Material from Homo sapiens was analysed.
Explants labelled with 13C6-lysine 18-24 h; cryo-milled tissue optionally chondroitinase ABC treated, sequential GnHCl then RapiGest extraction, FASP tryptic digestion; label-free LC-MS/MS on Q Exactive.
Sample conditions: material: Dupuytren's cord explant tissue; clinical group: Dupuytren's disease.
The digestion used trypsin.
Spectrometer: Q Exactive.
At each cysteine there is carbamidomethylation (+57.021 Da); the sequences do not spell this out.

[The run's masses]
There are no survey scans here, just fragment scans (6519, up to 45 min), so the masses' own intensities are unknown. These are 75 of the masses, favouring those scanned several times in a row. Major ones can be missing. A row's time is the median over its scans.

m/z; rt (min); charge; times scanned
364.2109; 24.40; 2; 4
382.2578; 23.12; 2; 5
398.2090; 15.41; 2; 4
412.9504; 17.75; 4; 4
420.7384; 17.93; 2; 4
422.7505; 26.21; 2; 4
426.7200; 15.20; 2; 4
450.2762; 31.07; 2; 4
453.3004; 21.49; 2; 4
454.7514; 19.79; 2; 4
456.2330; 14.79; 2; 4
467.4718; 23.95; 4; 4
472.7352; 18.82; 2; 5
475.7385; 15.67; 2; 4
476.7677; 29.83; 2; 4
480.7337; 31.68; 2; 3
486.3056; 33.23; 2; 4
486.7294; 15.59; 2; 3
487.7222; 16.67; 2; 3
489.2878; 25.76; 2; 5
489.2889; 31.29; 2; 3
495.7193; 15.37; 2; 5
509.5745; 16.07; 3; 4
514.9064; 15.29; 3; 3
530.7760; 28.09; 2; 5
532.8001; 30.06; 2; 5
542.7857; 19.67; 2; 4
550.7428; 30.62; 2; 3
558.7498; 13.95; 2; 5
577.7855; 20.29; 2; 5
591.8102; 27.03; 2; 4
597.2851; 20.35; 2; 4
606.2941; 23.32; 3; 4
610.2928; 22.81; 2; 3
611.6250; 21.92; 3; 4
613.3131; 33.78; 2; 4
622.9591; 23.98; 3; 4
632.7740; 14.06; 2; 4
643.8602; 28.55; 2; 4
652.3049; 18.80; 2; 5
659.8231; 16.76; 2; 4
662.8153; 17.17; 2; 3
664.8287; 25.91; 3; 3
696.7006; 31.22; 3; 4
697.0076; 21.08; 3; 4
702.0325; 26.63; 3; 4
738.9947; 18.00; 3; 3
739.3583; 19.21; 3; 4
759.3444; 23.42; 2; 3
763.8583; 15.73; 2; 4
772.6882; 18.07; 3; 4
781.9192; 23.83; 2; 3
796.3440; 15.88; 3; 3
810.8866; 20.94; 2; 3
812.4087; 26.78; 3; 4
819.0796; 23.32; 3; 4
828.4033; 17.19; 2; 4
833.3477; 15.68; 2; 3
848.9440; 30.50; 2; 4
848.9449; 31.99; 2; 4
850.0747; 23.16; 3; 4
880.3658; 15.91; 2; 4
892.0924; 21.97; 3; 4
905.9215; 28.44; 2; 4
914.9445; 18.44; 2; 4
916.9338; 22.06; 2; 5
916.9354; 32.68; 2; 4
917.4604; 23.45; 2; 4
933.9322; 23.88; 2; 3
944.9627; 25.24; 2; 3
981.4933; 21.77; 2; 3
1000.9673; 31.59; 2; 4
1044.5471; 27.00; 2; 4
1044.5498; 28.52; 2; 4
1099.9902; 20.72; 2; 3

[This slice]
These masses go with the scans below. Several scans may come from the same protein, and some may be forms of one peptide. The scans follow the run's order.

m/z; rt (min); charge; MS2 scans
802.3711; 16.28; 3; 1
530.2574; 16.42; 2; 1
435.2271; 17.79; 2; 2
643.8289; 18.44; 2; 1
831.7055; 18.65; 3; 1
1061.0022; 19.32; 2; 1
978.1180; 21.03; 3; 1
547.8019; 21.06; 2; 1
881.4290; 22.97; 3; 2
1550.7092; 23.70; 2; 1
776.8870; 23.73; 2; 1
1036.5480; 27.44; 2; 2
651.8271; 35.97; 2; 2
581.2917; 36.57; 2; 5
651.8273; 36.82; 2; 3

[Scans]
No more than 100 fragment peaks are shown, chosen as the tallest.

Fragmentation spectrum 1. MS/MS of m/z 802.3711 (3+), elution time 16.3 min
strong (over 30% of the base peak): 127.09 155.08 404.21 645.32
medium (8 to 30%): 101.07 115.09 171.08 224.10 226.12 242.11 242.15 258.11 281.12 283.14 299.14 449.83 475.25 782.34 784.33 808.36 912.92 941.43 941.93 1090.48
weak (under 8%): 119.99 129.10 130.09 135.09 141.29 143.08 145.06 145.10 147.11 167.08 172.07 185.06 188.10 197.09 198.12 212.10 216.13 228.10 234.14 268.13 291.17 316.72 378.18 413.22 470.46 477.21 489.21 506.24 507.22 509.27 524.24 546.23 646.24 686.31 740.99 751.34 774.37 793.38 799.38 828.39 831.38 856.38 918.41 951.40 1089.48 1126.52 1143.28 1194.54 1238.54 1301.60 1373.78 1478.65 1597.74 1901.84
Fragment annotation:
147.11,y1
234.14,y2
291.17,y3
404.21,y4
475.25,y5
645.32,y7
774.37,y8
831.38,y9
918.41,y10
1089.48,y12
1597.74,y17
799.38,y17++
912.92,y20++
941.43,y21++
155.08,b2
242.11,b3
299.14,b4
524.24,b6
751.34,b9
808.36,b10
129.10,y1-H2O
130.09,y1-NH3
216.13,y2-H2O
224.10,b3-H2O
281.12,b4-H2O
378.18,b5-H2O
506.24,b6-H2O
507.22,b6-NH3
127.09,a2
143.08,internal GP(+15.99)-CO
145.06,internal SG
171.08,internal GP(+15.99)
172.07,internal GN
198.12,internal PQ-CO
226.12,internal PQ
228.10,internal GP(+15.99)G
258.11,internal P(+15.99)GS
268.13,internal P(+15.99)GP
283.14,internal GPQ
509.27,internal P(+15.99)P(+15.99)GPK
101.07,imm. Q
941.93,y21++ isotope
Rank 1: GPSGPQGP(+15.99)GGP(+15.99)P(+15.99)GPKGNSGEP(+15.99)GAP(+15.99)GSK
ID confidence: 0.35
Also possible: GPSGPQGP(+15.99)GGPP(+15.99)GP(+15.99)KGNSGEP(+15.99)GAP(+15.99)GSK [0.35]
From: Collagen alpha-1(I) chain (COL1A1, P02452), if the peptide is right

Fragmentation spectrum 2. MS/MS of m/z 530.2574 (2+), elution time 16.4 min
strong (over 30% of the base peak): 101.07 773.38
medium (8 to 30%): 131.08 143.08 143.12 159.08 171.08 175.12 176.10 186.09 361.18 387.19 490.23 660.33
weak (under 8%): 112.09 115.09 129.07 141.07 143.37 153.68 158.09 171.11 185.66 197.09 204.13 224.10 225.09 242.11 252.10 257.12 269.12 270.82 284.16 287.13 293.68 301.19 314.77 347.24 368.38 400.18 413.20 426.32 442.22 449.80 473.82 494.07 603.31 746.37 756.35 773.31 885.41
Fragment annotation:
175.12,y1
361.18,y3
490.23,y4
603.31,y5
660.33,y6
773.38,y7
387.19,y7++
159.08,b2
287.13,b3
400.18,b4
756.35,b8
158.09,y1-NH3
442.22,y8-H2O++
141.07,b2-H2O
269.12,b3-H2O
131.08,a2
143.08,internal P(+15.99)G-CO
143.12,internal GL-CO
171.08,internal P(+15.99)G
171.11,internal GL
186.09,internal GQ
242.11,internal QP(+15.99)
284.16,internal P(+15.99)GL
413.20,internal P(+15.99)GLE
101.07,imm. Q
112.09,imm. R-NH3
Rank 1: TGQP(+15.99)GLEGER
ID confidence: 0.90
From: Collagen alpha-3(V) chain (COL5A3, P25940)

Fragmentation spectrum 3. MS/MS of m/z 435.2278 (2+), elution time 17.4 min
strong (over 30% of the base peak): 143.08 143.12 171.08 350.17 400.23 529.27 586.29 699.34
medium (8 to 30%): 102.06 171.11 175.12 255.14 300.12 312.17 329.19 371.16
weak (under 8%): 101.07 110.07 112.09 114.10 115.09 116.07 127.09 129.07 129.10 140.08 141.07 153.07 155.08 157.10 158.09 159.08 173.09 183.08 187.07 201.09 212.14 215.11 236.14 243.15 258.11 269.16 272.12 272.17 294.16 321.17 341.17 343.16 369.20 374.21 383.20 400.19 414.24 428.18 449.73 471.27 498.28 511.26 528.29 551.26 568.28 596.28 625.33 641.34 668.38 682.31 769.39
Fragment annotation:
175.12,y1
272.17,y2
329.19,y3
400.23,y4
529.27,y5
586.29,y6
699.34,y7
350.17,y7++
171.11,b2
158.09,y1-NH3
255.14,y2-NH3
312.17,y3-NH3
383.20,y4-NH3
511.26,y5-H2O
568.28,y6-H2O
682.31,y7-NH3
341.17,y7-H2O++
143.12,a2
101.07,internal AG-CO
127.09,internal GP-CO
129.07,internal AG
143.08,internal P(+15.99)G-CO
155.08,internal GP
159.08,internal GE-CO
171.08,internal P(+15.99)G
173.09,internal EA-CO
183.08,internal EA-H2O
187.07,internal GE
201.09,internal EA
258.11,internal GEA
300.12,internal P(+15.99)GE
371.16,internal P(+15.99)GEA
428.18,internal P(+15.99)GEAG
102.06,imm. E
112.09,imm. R-NH3
Rank 1: GLP(+15.99)GEAGPR
ID confidence: 0.90
From: Collagen alpha-1(XI) chain (COL11A1, P12107)

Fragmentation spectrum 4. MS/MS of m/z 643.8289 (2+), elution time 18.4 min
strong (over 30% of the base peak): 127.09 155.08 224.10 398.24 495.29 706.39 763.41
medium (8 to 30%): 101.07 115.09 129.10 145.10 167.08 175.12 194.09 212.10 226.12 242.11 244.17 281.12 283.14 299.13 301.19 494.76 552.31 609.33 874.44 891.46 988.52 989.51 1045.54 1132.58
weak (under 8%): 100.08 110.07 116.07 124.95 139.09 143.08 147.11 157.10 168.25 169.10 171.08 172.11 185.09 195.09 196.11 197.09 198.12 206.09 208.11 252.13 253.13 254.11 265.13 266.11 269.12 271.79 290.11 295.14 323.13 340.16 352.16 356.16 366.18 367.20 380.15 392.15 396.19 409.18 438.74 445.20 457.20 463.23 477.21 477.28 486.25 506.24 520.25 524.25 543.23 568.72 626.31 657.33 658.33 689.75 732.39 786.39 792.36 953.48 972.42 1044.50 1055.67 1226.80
Fragment annotation:
147.11,y1
244.17,y2
301.19,y3
398.24,y4
495.29,y5
552.31,y6
609.33,y7
706.39,y8
763.41,y9
988.52,y11
494.76,y11++
1045.54,y12
1132.58,y13
155.08,b2
242.11,b3
299.13,b4
396.19,b5
524.25,b6
792.36,b10
129.10,y1-H2O
874.44,y10-NH3
486.25,y11-NH3++
224.10,b3-H2O
281.12,b4-H2O
506.24,b6-H2O
127.09,a2
157.10,internal PS-CO
167.08,internal PS-H2O
185.09,internal PS
198.12,internal PQ-CO
212.10,internal GPG
226.12,internal PQ
252.13,internal GPP
269.12,internal GPGG
283.14,internal GPQ
340.16,internal GPQG
463.23,internal PGGPPG
101.07,imm. Q
Rank 1: GPSGPQGPGGPPGPK
ID confidence: 0.99
From: Collagen alpha-1(I) chain (COL1A1, P02452)

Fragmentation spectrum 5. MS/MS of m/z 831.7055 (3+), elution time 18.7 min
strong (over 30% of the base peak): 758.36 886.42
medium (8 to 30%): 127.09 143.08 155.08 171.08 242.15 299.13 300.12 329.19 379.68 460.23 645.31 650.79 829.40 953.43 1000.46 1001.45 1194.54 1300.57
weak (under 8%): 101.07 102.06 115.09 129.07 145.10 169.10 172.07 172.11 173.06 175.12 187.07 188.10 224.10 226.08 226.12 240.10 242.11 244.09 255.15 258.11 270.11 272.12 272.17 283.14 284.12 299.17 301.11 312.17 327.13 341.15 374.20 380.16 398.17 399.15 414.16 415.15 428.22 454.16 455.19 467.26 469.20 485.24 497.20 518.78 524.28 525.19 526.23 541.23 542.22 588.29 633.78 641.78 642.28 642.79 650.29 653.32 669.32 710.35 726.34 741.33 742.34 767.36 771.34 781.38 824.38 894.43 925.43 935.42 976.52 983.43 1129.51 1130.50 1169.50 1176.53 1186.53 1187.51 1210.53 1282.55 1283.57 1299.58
Fragment annotation:
175.12,y1
272.17,y2
329.19,y3
460.23,y4
588.29,y5
645.31,y6
758.36,y7
379.68,y7++
829.40,y8
886.42,y9
1000.46,y10
1129.51,y11
1186.53,y12
1299.58,y13
650.29,y13++
173.06,b2
244.09,b3
301.11,b4
398.17,b5
469.20,b6
526.23,b7
767.36,b9
824.38,b10
953.43,b11
1194.54,b14
255.15,y2-NH3
312.17,y3-NH3
741.33,y7-NH3
983.43,y10-NH3
1169.50,y12-NH3
1282.55,y13-NH3
641.78,y13-NH3++
226.08,b3-H2O
380.16,b5-H2O
935.42,b11-H2O
1176.53,b14-H2O
925.43,a11
127.09,internal GP-CO
129.07,internal AG
143.08,internal GP(+15.99)-CO
155.08,internal GP
169.10,internal PA
171.08,internal GP(+15.99)
172.07,internal NG
187.07,internal DA
226.12,internal AGP
240.10,internal GSP(+15.99)-H2O
242.11,internal AGP(+15.99)
242.15,internal P(+15.99)K
258.11,internal GSP(+15.99)
283.14,internal GPAG
284.12,internal GEP
299.13,internal P(+15.99)GQ
299.17,internal GP(+15.99)K
300.12,internal P(+15.99)GE
341.15,internal DAGP
414.16,internal P(+15.99)GEN
428.22,internal P(+15.99)KGE
467.26,internal PAGP(+15.99)K
524.28,internal PAGP(+15.99)KG
541.23,internal PGSP(+15.99)GE
542.22,internal P(+15.99)GENGA
101.07,imm. Q
102.06,imm. E
642.28,y13-NH3++ isotope
642.79,y13-NH3++ 2nd isotope
650.79,y13++ isotope
1300.57,y13 isotope
Rank 1: GDAGPAGP(+15.99)KGEPGSP(+15.99)GENGAP(+15.99)GQMGPR
ID confidence: 0.50
Also possible: GDAGP(+15.99)AGPKGEPGSP(+15.99)GENGAP(+15.99)GQMGPR [0.05]
From: Collagen alpha-1(I) chain (COL1A1, P02452), if the peptide is right

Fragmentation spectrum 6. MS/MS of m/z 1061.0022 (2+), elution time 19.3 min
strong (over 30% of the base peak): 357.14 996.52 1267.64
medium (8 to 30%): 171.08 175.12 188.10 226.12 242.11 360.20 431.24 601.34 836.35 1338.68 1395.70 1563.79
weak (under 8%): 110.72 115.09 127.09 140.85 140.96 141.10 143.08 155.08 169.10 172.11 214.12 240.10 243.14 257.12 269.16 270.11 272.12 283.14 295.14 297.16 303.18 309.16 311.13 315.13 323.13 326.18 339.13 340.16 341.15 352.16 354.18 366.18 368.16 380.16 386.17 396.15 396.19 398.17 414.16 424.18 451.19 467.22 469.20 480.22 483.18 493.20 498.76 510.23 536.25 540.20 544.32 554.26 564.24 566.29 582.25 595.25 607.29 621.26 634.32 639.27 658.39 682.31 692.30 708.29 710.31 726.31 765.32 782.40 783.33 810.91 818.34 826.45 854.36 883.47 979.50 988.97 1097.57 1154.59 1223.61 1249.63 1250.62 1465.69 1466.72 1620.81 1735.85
Fragment annotation:
175.12,y1
303.18,y2
360.20,y3
431.24,y4
544.32,y5
601.34,y6
826.45,y8
883.47,y9
996.52,y10
1097.57,y11
1154.59,y12
1267.64,y13
634.32,y13++
1338.68,y14
1395.70,y15
1466.72,y16
1563.79,y17
782.40,y17++
1620.81,y18
810.91,y18++
1735.85,y19
988.97,y22++
315.13,b4
386.17,b5
726.31,b9
783.33,b10
854.36,b11
979.50,y10-NH3
1249.63,y13-H2O
1250.62,y13-NH3
240.10,b3-H2O
368.16,b5-H2O
483.18,b6-H2O
540.20,b7-H2O
708.29,b9-H2O
765.32,b10-H2O
836.35,b11-H2O
127.09,internal GP-CO
141.10,internal PA-CO
143.08,internal P(+15.99)G-CO
155.08,internal GP
169.10,internal PA
171.08,internal P(+15.99)G
226.12,internal PQ
242.11,internal P(+15.99)GA
257.12,internal AGQ
270.11,internal DGP
272.12,internal P(+15.99)GT
283.14,internal GPQ
297.16,internal PAGA
340.16,internal GPQG
341.15,internal ADGP
357.14,internal P(+15.99)GAD
396.19,internal P(+15.99)GPQ
414.16,internal P(+15.99)GADG
467.22,internal PAGAP(+15.99)G
566.29,internal P(+15.99)GPQGI
Rank 1: GSP(+15.99)GADGPAGAP(+15.99)GTP(+15.99)GPQGIAGQR
ID confidence: 0.75
From: Collagen alpha-1(I) chain (COL1A1, P02452), if the peptide is right

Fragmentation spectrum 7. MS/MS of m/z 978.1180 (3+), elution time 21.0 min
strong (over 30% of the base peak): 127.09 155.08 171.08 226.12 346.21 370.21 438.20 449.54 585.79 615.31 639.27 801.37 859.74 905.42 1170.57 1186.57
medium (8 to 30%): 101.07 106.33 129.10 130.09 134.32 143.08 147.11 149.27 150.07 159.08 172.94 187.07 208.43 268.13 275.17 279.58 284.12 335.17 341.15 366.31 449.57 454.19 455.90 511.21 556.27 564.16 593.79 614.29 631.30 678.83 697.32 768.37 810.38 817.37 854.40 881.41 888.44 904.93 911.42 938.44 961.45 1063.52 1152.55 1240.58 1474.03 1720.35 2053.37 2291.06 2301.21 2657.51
Fragment annotation:
147.11,y1
275.17,y3
346.21,y4
615.31,y7
801.37,y9
1170.57,y13
585.79,y13++
904.93,y20++
187.07,b2
284.12,b3
341.15,b4
454.19,b5
129.10,y1-H2O
130.09,y1-NH3
1152.55,y13-H2O
2291.06,y26-H2O
159.08,a2
226.12,internal GPA
268.13,internal PGP(+15.99)
370.21,internal P(+15.99)GAK
438.20,internal PGP(+15.99)P(+15.99)G
511.21,internal PP(+15.99)GADG
556.27,internal P(+15.99)GAKGE
101.07,imm. Q
Rank 1: GEPGP(+15.99)P(+15.99)GPAGFAGPP(+15.99)GADGQP(+15.99)GAKGEPGDAGAK
ID confidence: 0.20
Also possible: GEPGPP(+15.99)GP(+15.99)AGFAGPP(+15.99)GADGQP(+15.99)GAKGEPGDAGAK [0.10]
From: Collagen alpha-1(I) chain (COL1A1, P02452), if the peptide is right

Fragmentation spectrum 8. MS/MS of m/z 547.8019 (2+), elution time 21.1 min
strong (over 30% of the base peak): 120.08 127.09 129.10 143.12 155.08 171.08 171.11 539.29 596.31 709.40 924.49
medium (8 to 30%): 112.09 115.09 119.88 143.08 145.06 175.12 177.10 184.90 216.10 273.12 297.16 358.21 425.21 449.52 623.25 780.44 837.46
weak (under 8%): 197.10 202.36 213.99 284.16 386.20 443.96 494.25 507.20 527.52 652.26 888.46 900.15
Fragment annotation:
175.12,y1
539.29,y5
596.31,y6
709.40,y7
780.44,y8
837.46,y9
924.49,y10
171.11,b2
386.20,b5
425.21,y4-NH3
297.16,b4-H2O
143.12,a2
358.21,a5
127.09,internal GP-CO
143.08,internal P(+15.99)G-CO
145.06,internal SG
155.08,internal GP
171.08,internal P(+15.99)G
216.10,internal SGA
112.09,imm. R-NH3
Rank 1: GISGAIGPP(+15.99)GPR
ID confidence: 0.70
From: Collagen alpha-1(XII) chain (COL12A1, Q99715), if the peptide is right

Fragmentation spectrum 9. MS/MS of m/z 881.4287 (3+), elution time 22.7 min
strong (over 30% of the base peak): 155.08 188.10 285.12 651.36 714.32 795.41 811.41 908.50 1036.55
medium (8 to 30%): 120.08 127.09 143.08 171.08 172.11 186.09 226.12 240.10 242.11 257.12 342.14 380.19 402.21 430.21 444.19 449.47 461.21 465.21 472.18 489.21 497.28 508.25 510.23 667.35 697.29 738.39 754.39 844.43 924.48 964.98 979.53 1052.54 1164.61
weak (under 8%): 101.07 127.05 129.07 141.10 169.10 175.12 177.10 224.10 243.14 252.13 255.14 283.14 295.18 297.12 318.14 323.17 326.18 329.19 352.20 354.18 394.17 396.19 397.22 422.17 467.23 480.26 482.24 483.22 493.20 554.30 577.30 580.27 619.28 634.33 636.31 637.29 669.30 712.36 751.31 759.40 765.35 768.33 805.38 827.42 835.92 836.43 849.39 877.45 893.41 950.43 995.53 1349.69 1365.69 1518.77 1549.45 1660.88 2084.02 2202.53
Fragment annotation:
175.12,y1
329.19,y3
497.28,y5
554.30,y6
651.36,y7
326.18,y7++
738.39,y8
795.41,y9
908.50,y10
979.53,y11
1036.55,y12
1164.61,y13
1349.69,y15
759.40,y17++
844.43,y19++
964.98,y22++
318.14,b3
489.21,b5
714.32,b8
255.14,y2-NH3
480.26,y5-NH3
634.33,y7-NH3
835.92,y19-NH3++
472.18,b5-NH3
697.29,b8-NH3
177.10,a2
461.21,a5
224.10,internal PGS-H2O
226.12,internal PGA
242.11,internal PGS
252.13,internal PGP
257.12,internal AGQ
283.14,internal GAPG
285.12,internal P(+15.99)GN
323.17,internal PGAP
354.18,internal PAGQ
380.19,internal PGAPG
396.19,internal P(+15.99)GPAG
467.23,internal PGAPGS
482.24,internal PAGQQ
510.23,internal P(+15.99)GNPGA
101.07,imm. Q
120.08,imm. F
Rank 1: GFP(+15.99)GNPGAPGSP(+15.99)GPAGQQGAIGSPGPAGPR
ID confidence: 0.50
Also possible: GFP(+15.99)GNPGAP(+15.99)GSPGPAGQQGAIGSPGPAGPR [0.20]
From: Collagen alpha-1(III) chain (COL3A1, P02461), if the peptide is right

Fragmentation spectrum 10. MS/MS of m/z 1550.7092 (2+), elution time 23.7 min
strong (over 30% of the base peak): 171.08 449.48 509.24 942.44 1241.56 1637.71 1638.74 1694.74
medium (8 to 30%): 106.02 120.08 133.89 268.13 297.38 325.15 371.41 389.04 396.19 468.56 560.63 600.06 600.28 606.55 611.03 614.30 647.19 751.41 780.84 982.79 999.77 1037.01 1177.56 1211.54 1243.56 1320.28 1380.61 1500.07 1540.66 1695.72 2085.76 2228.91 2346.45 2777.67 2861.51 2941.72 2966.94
Fragment annotation:
614.30,y6
942.44,y10
1241.56,y13
1540.66,y16
1637.71,y17
1694.74,y18
1380.61,y29++
268.13,internal GPP(+15.99)
325.15,internal GPP(+15.99)G
396.19,internal QGPP(+15.99)
120.08,imm. F
Rank 1: GLP(+15.99)GP(+15.99)P(+15.99)GAPGPQGFQGPP(+15.99)GEP(+15.99)GEP(+15.99)GASGPMGPR
ID confidence: 0.30
Also possible: GLP(+15.99)GPP(+15.99)GAP(+15.99)GPQGFQGPP(+15.99)GEP(+15.99)GEPGASGPM(+15.99)GPR [0.10]
From: Collagen alpha-1(I) chain (COL1A1, P02452), if the peptide is right

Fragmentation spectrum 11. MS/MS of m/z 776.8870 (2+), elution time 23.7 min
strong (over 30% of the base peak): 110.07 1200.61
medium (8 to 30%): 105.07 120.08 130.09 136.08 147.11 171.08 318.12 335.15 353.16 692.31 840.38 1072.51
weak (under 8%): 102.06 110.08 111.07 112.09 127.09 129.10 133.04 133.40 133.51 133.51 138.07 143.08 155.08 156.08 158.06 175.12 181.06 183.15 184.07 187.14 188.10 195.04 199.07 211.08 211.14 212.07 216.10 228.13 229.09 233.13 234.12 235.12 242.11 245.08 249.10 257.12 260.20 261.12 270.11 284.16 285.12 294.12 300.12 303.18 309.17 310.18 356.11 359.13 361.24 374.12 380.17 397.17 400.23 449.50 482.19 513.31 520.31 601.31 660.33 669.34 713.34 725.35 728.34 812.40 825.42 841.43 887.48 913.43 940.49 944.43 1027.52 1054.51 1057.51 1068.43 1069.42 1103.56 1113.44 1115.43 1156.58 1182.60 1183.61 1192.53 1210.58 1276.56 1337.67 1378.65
Fragment annotation:
147.11,y1
260.20,y2
361.24,y3
728.34,y6
841.43,y7
940.49,y8
1103.56,y9
1200.61,y10
1337.67,y11
669.34,y11++
216.10,b2
353.16,b3
825.42,b7
1192.53,b10
129.10,y1-H2O
130.09,y1-NH3
1182.60,y10-H2O
660.33,y11-H2O++
199.07,b2-NH3
335.15,b3-H2O
1276.56,b11-NH3
188.10,a2
233.13,internal PY-CO
235.12,internal HP
261.12,internal PY
725.35,internal PYVLTE(+21.98)
110.07,imm. H
136.08,imm. Y
Rank 1: SQHPYVLTEDTLK, carrying a sodium ion in place of a proton (+21.982 Da) at an undetermined site
ID confidence: 0.90
From: Collagen alpha-3(VI) chain (COL6A3, P12111)

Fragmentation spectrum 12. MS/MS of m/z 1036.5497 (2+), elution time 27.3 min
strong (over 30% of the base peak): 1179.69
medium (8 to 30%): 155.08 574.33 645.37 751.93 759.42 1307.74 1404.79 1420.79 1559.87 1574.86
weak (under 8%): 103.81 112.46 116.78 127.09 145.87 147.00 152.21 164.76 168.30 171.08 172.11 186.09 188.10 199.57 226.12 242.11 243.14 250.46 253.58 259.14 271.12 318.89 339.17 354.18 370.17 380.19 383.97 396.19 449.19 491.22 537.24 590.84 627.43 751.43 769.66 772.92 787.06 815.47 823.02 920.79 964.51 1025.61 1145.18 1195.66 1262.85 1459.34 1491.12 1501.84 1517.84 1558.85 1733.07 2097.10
Fragment annotation:
574.33,y6
645.37,y7
815.47,y9
1025.61,y11
1179.69,y13
1307.74,y15
1420.79,y16
1517.84,y17
759.42,y17++
1574.86,y18
964.51,y22++
242.11,b3
370.17,b5
537.24,b7-H2O
127.09,internal PG-CO
155.08,internal PG
171.08,internal P(+15.99)G
186.09,internal QG
226.12,internal PGA
339.17,internal PP(+15.99)GA
354.18,internal PGAQ
396.19,internal QGPP(+15.99)
Rank 1: GSPGAQGPP(+15.99)GAPGPLGIAGITGAR
ID confidence: 0.70
From: Collagen alpha-1(III) chain (COL3A1, P02461), if the peptide is right

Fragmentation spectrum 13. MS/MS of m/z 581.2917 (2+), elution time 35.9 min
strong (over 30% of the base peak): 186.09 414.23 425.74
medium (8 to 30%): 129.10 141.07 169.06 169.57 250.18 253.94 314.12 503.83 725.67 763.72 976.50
Fragment annotation:
414.23,y4
976.50,y10
186.09,b2
129.10,y1-H2O
169.06,b2-NH3
Rank 1: GQAGVMGFP(+15.99)GPK
ID confidence: 0.35
From: Collagen alpha-1(I) chain (COL1A1, P02452), if the peptide is right

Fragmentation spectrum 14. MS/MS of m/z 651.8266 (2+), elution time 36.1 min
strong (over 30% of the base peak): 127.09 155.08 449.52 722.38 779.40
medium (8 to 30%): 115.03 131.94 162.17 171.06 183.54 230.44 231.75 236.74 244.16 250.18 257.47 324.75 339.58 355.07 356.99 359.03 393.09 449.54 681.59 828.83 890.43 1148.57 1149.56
Fragment annotation:
244.16,y2
722.38,y8
779.40,y9
1148.57,y13
155.08,b2
890.43,y10-NH3
127.09,a2
1149.56,y13 isotope
Rank 1: GPSGPQGPGGPP(+15.99)GPK
ID confidence: 0.20
Also possible: GPSGPQGP(+15.99)GGPPGPK [0.20]
From: Collagen alpha-1(I) chain (COL1A1, P02452), if the peptide is right

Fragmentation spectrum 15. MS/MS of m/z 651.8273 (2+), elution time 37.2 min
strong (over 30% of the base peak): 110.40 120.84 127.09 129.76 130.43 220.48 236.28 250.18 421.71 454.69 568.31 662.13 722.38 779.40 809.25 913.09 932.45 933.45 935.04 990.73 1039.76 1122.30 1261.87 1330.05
Fragment annotation: -
Rank 1: no reliable match

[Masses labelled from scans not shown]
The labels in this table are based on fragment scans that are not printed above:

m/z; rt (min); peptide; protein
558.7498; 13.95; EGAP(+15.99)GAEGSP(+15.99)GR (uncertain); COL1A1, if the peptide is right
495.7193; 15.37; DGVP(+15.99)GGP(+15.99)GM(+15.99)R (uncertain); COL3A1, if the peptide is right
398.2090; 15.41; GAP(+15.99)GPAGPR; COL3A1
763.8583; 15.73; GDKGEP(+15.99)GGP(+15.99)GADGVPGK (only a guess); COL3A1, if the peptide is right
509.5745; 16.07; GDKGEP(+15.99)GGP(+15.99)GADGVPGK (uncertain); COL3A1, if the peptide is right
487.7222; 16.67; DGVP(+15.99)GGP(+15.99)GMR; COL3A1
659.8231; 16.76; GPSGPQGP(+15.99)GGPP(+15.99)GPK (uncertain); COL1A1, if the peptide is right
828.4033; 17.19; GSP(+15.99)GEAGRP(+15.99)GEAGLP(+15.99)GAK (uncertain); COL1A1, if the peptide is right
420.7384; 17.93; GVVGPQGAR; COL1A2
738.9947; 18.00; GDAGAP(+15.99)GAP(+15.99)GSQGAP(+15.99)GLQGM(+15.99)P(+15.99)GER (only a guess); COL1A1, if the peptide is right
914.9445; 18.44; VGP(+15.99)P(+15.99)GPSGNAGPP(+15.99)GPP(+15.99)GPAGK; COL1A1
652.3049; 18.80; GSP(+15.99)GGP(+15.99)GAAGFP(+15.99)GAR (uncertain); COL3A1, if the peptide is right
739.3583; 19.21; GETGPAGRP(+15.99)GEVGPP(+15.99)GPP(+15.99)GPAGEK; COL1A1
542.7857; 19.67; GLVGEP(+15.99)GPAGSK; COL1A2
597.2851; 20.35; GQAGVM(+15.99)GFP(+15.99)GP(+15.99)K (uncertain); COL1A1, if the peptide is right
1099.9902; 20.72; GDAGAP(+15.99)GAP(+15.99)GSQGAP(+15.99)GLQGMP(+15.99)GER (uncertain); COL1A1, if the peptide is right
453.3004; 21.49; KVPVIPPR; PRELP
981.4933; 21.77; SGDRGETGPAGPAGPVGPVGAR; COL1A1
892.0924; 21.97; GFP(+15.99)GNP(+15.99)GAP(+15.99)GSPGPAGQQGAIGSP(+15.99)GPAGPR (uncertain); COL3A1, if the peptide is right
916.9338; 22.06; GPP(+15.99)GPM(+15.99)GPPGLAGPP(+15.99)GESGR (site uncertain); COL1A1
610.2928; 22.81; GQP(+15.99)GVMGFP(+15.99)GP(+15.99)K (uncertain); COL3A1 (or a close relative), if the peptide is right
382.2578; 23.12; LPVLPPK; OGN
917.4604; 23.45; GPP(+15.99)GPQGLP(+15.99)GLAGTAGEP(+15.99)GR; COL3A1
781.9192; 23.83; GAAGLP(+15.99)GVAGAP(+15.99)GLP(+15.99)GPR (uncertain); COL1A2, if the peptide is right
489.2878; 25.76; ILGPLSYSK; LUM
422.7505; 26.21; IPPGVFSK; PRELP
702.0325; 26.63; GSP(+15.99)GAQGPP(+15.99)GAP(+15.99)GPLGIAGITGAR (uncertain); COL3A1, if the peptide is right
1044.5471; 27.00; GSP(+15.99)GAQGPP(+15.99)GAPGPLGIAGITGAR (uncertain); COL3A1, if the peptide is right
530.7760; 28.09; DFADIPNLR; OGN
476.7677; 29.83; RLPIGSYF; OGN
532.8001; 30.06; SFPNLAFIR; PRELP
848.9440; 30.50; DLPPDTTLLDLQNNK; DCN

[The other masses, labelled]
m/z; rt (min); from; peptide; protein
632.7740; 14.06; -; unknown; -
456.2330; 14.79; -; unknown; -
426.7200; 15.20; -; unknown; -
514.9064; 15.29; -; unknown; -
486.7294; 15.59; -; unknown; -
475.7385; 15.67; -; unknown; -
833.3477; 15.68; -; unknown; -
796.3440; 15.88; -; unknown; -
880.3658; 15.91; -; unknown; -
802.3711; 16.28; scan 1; GPSGPQGP(+15.99)GGP(+15.99)P(+15.99)GPKGNSGEP(+15.99)GAP(+15.99)GSK (only a guess); COL1A1, if the peptide is right
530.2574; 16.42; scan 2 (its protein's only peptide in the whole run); TGQP(+15.99)GLEGER; COL5A3 (rests on one peptide)
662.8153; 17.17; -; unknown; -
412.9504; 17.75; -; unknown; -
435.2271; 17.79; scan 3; GLP(+15.99)GEAGPR; COL11A1
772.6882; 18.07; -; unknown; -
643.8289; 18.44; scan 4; GPSGPQGPGGPPGPK; COL1A1
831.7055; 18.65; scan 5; GDAGPAGP(+15.99)KGEPGSP(+15.99)GENGAP(+15.99)GQMGPR (only a guess); COL1A1, if the peptide is right
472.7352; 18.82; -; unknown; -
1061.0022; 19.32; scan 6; GSP(+15.99)GADGPAGAP(+15.99)GTP(+15.99)GPQGIAGQR (uncertain); COL1A1, if the peptide is right
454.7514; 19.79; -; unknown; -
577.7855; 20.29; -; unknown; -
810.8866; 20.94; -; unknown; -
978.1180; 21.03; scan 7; GEPGP(+15.99)P(+15.99)GPAGFAGPP(+15.99)GADGQP(+15.99)GAKGEPGDAGAK (only a guess); COL1A1, if the peptide is right
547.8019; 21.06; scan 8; GISGAIGPP(+15.99)GPR (uncertain); COL12A1, if the peptide is right
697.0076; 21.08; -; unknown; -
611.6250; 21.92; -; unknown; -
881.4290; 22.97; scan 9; GFP(+15.99)GNPGAPGSP(+15.99)GPAGQQGAIGSPGPAGPR (only a guess); COL3A1, if the peptide is right
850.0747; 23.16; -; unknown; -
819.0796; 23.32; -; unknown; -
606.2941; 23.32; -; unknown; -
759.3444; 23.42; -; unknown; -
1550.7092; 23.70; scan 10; GLP(+15.99)GP(+15.99)P(+15.99)GAPGPQGFQGPP(+15.99)GEP(+15.99)GEP(+15.99)GASGPMGPR (only a guess); COL1A1, if the peptide is right
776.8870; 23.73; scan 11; SQHPYVLTEDTLK plus a sodium ion in place of a proton (+21.982 Da), site not determined; COL6A3
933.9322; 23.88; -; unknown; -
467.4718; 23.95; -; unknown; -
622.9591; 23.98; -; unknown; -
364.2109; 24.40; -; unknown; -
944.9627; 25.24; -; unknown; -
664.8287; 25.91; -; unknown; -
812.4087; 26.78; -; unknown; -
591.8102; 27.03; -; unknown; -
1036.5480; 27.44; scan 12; GSPGAQGPP(+15.99)GAPGPLGIAGITGAR (uncertain); COL3A1, if the peptide is right
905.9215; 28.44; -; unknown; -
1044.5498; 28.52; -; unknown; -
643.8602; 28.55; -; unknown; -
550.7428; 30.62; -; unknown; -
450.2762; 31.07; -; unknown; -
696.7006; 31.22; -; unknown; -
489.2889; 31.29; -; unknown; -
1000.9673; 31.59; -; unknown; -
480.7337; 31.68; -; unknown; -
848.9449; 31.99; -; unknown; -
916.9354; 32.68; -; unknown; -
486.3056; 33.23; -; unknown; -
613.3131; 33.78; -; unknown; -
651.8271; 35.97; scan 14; GPSGPQGPGGPP(+15.99)GPK (only a guess); COL1A1, if the peptide is right
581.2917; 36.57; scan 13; GQAGVMGFP(+15.99)GPK (only a guess); COL1A1, if the peptide is right
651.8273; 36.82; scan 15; unknown; -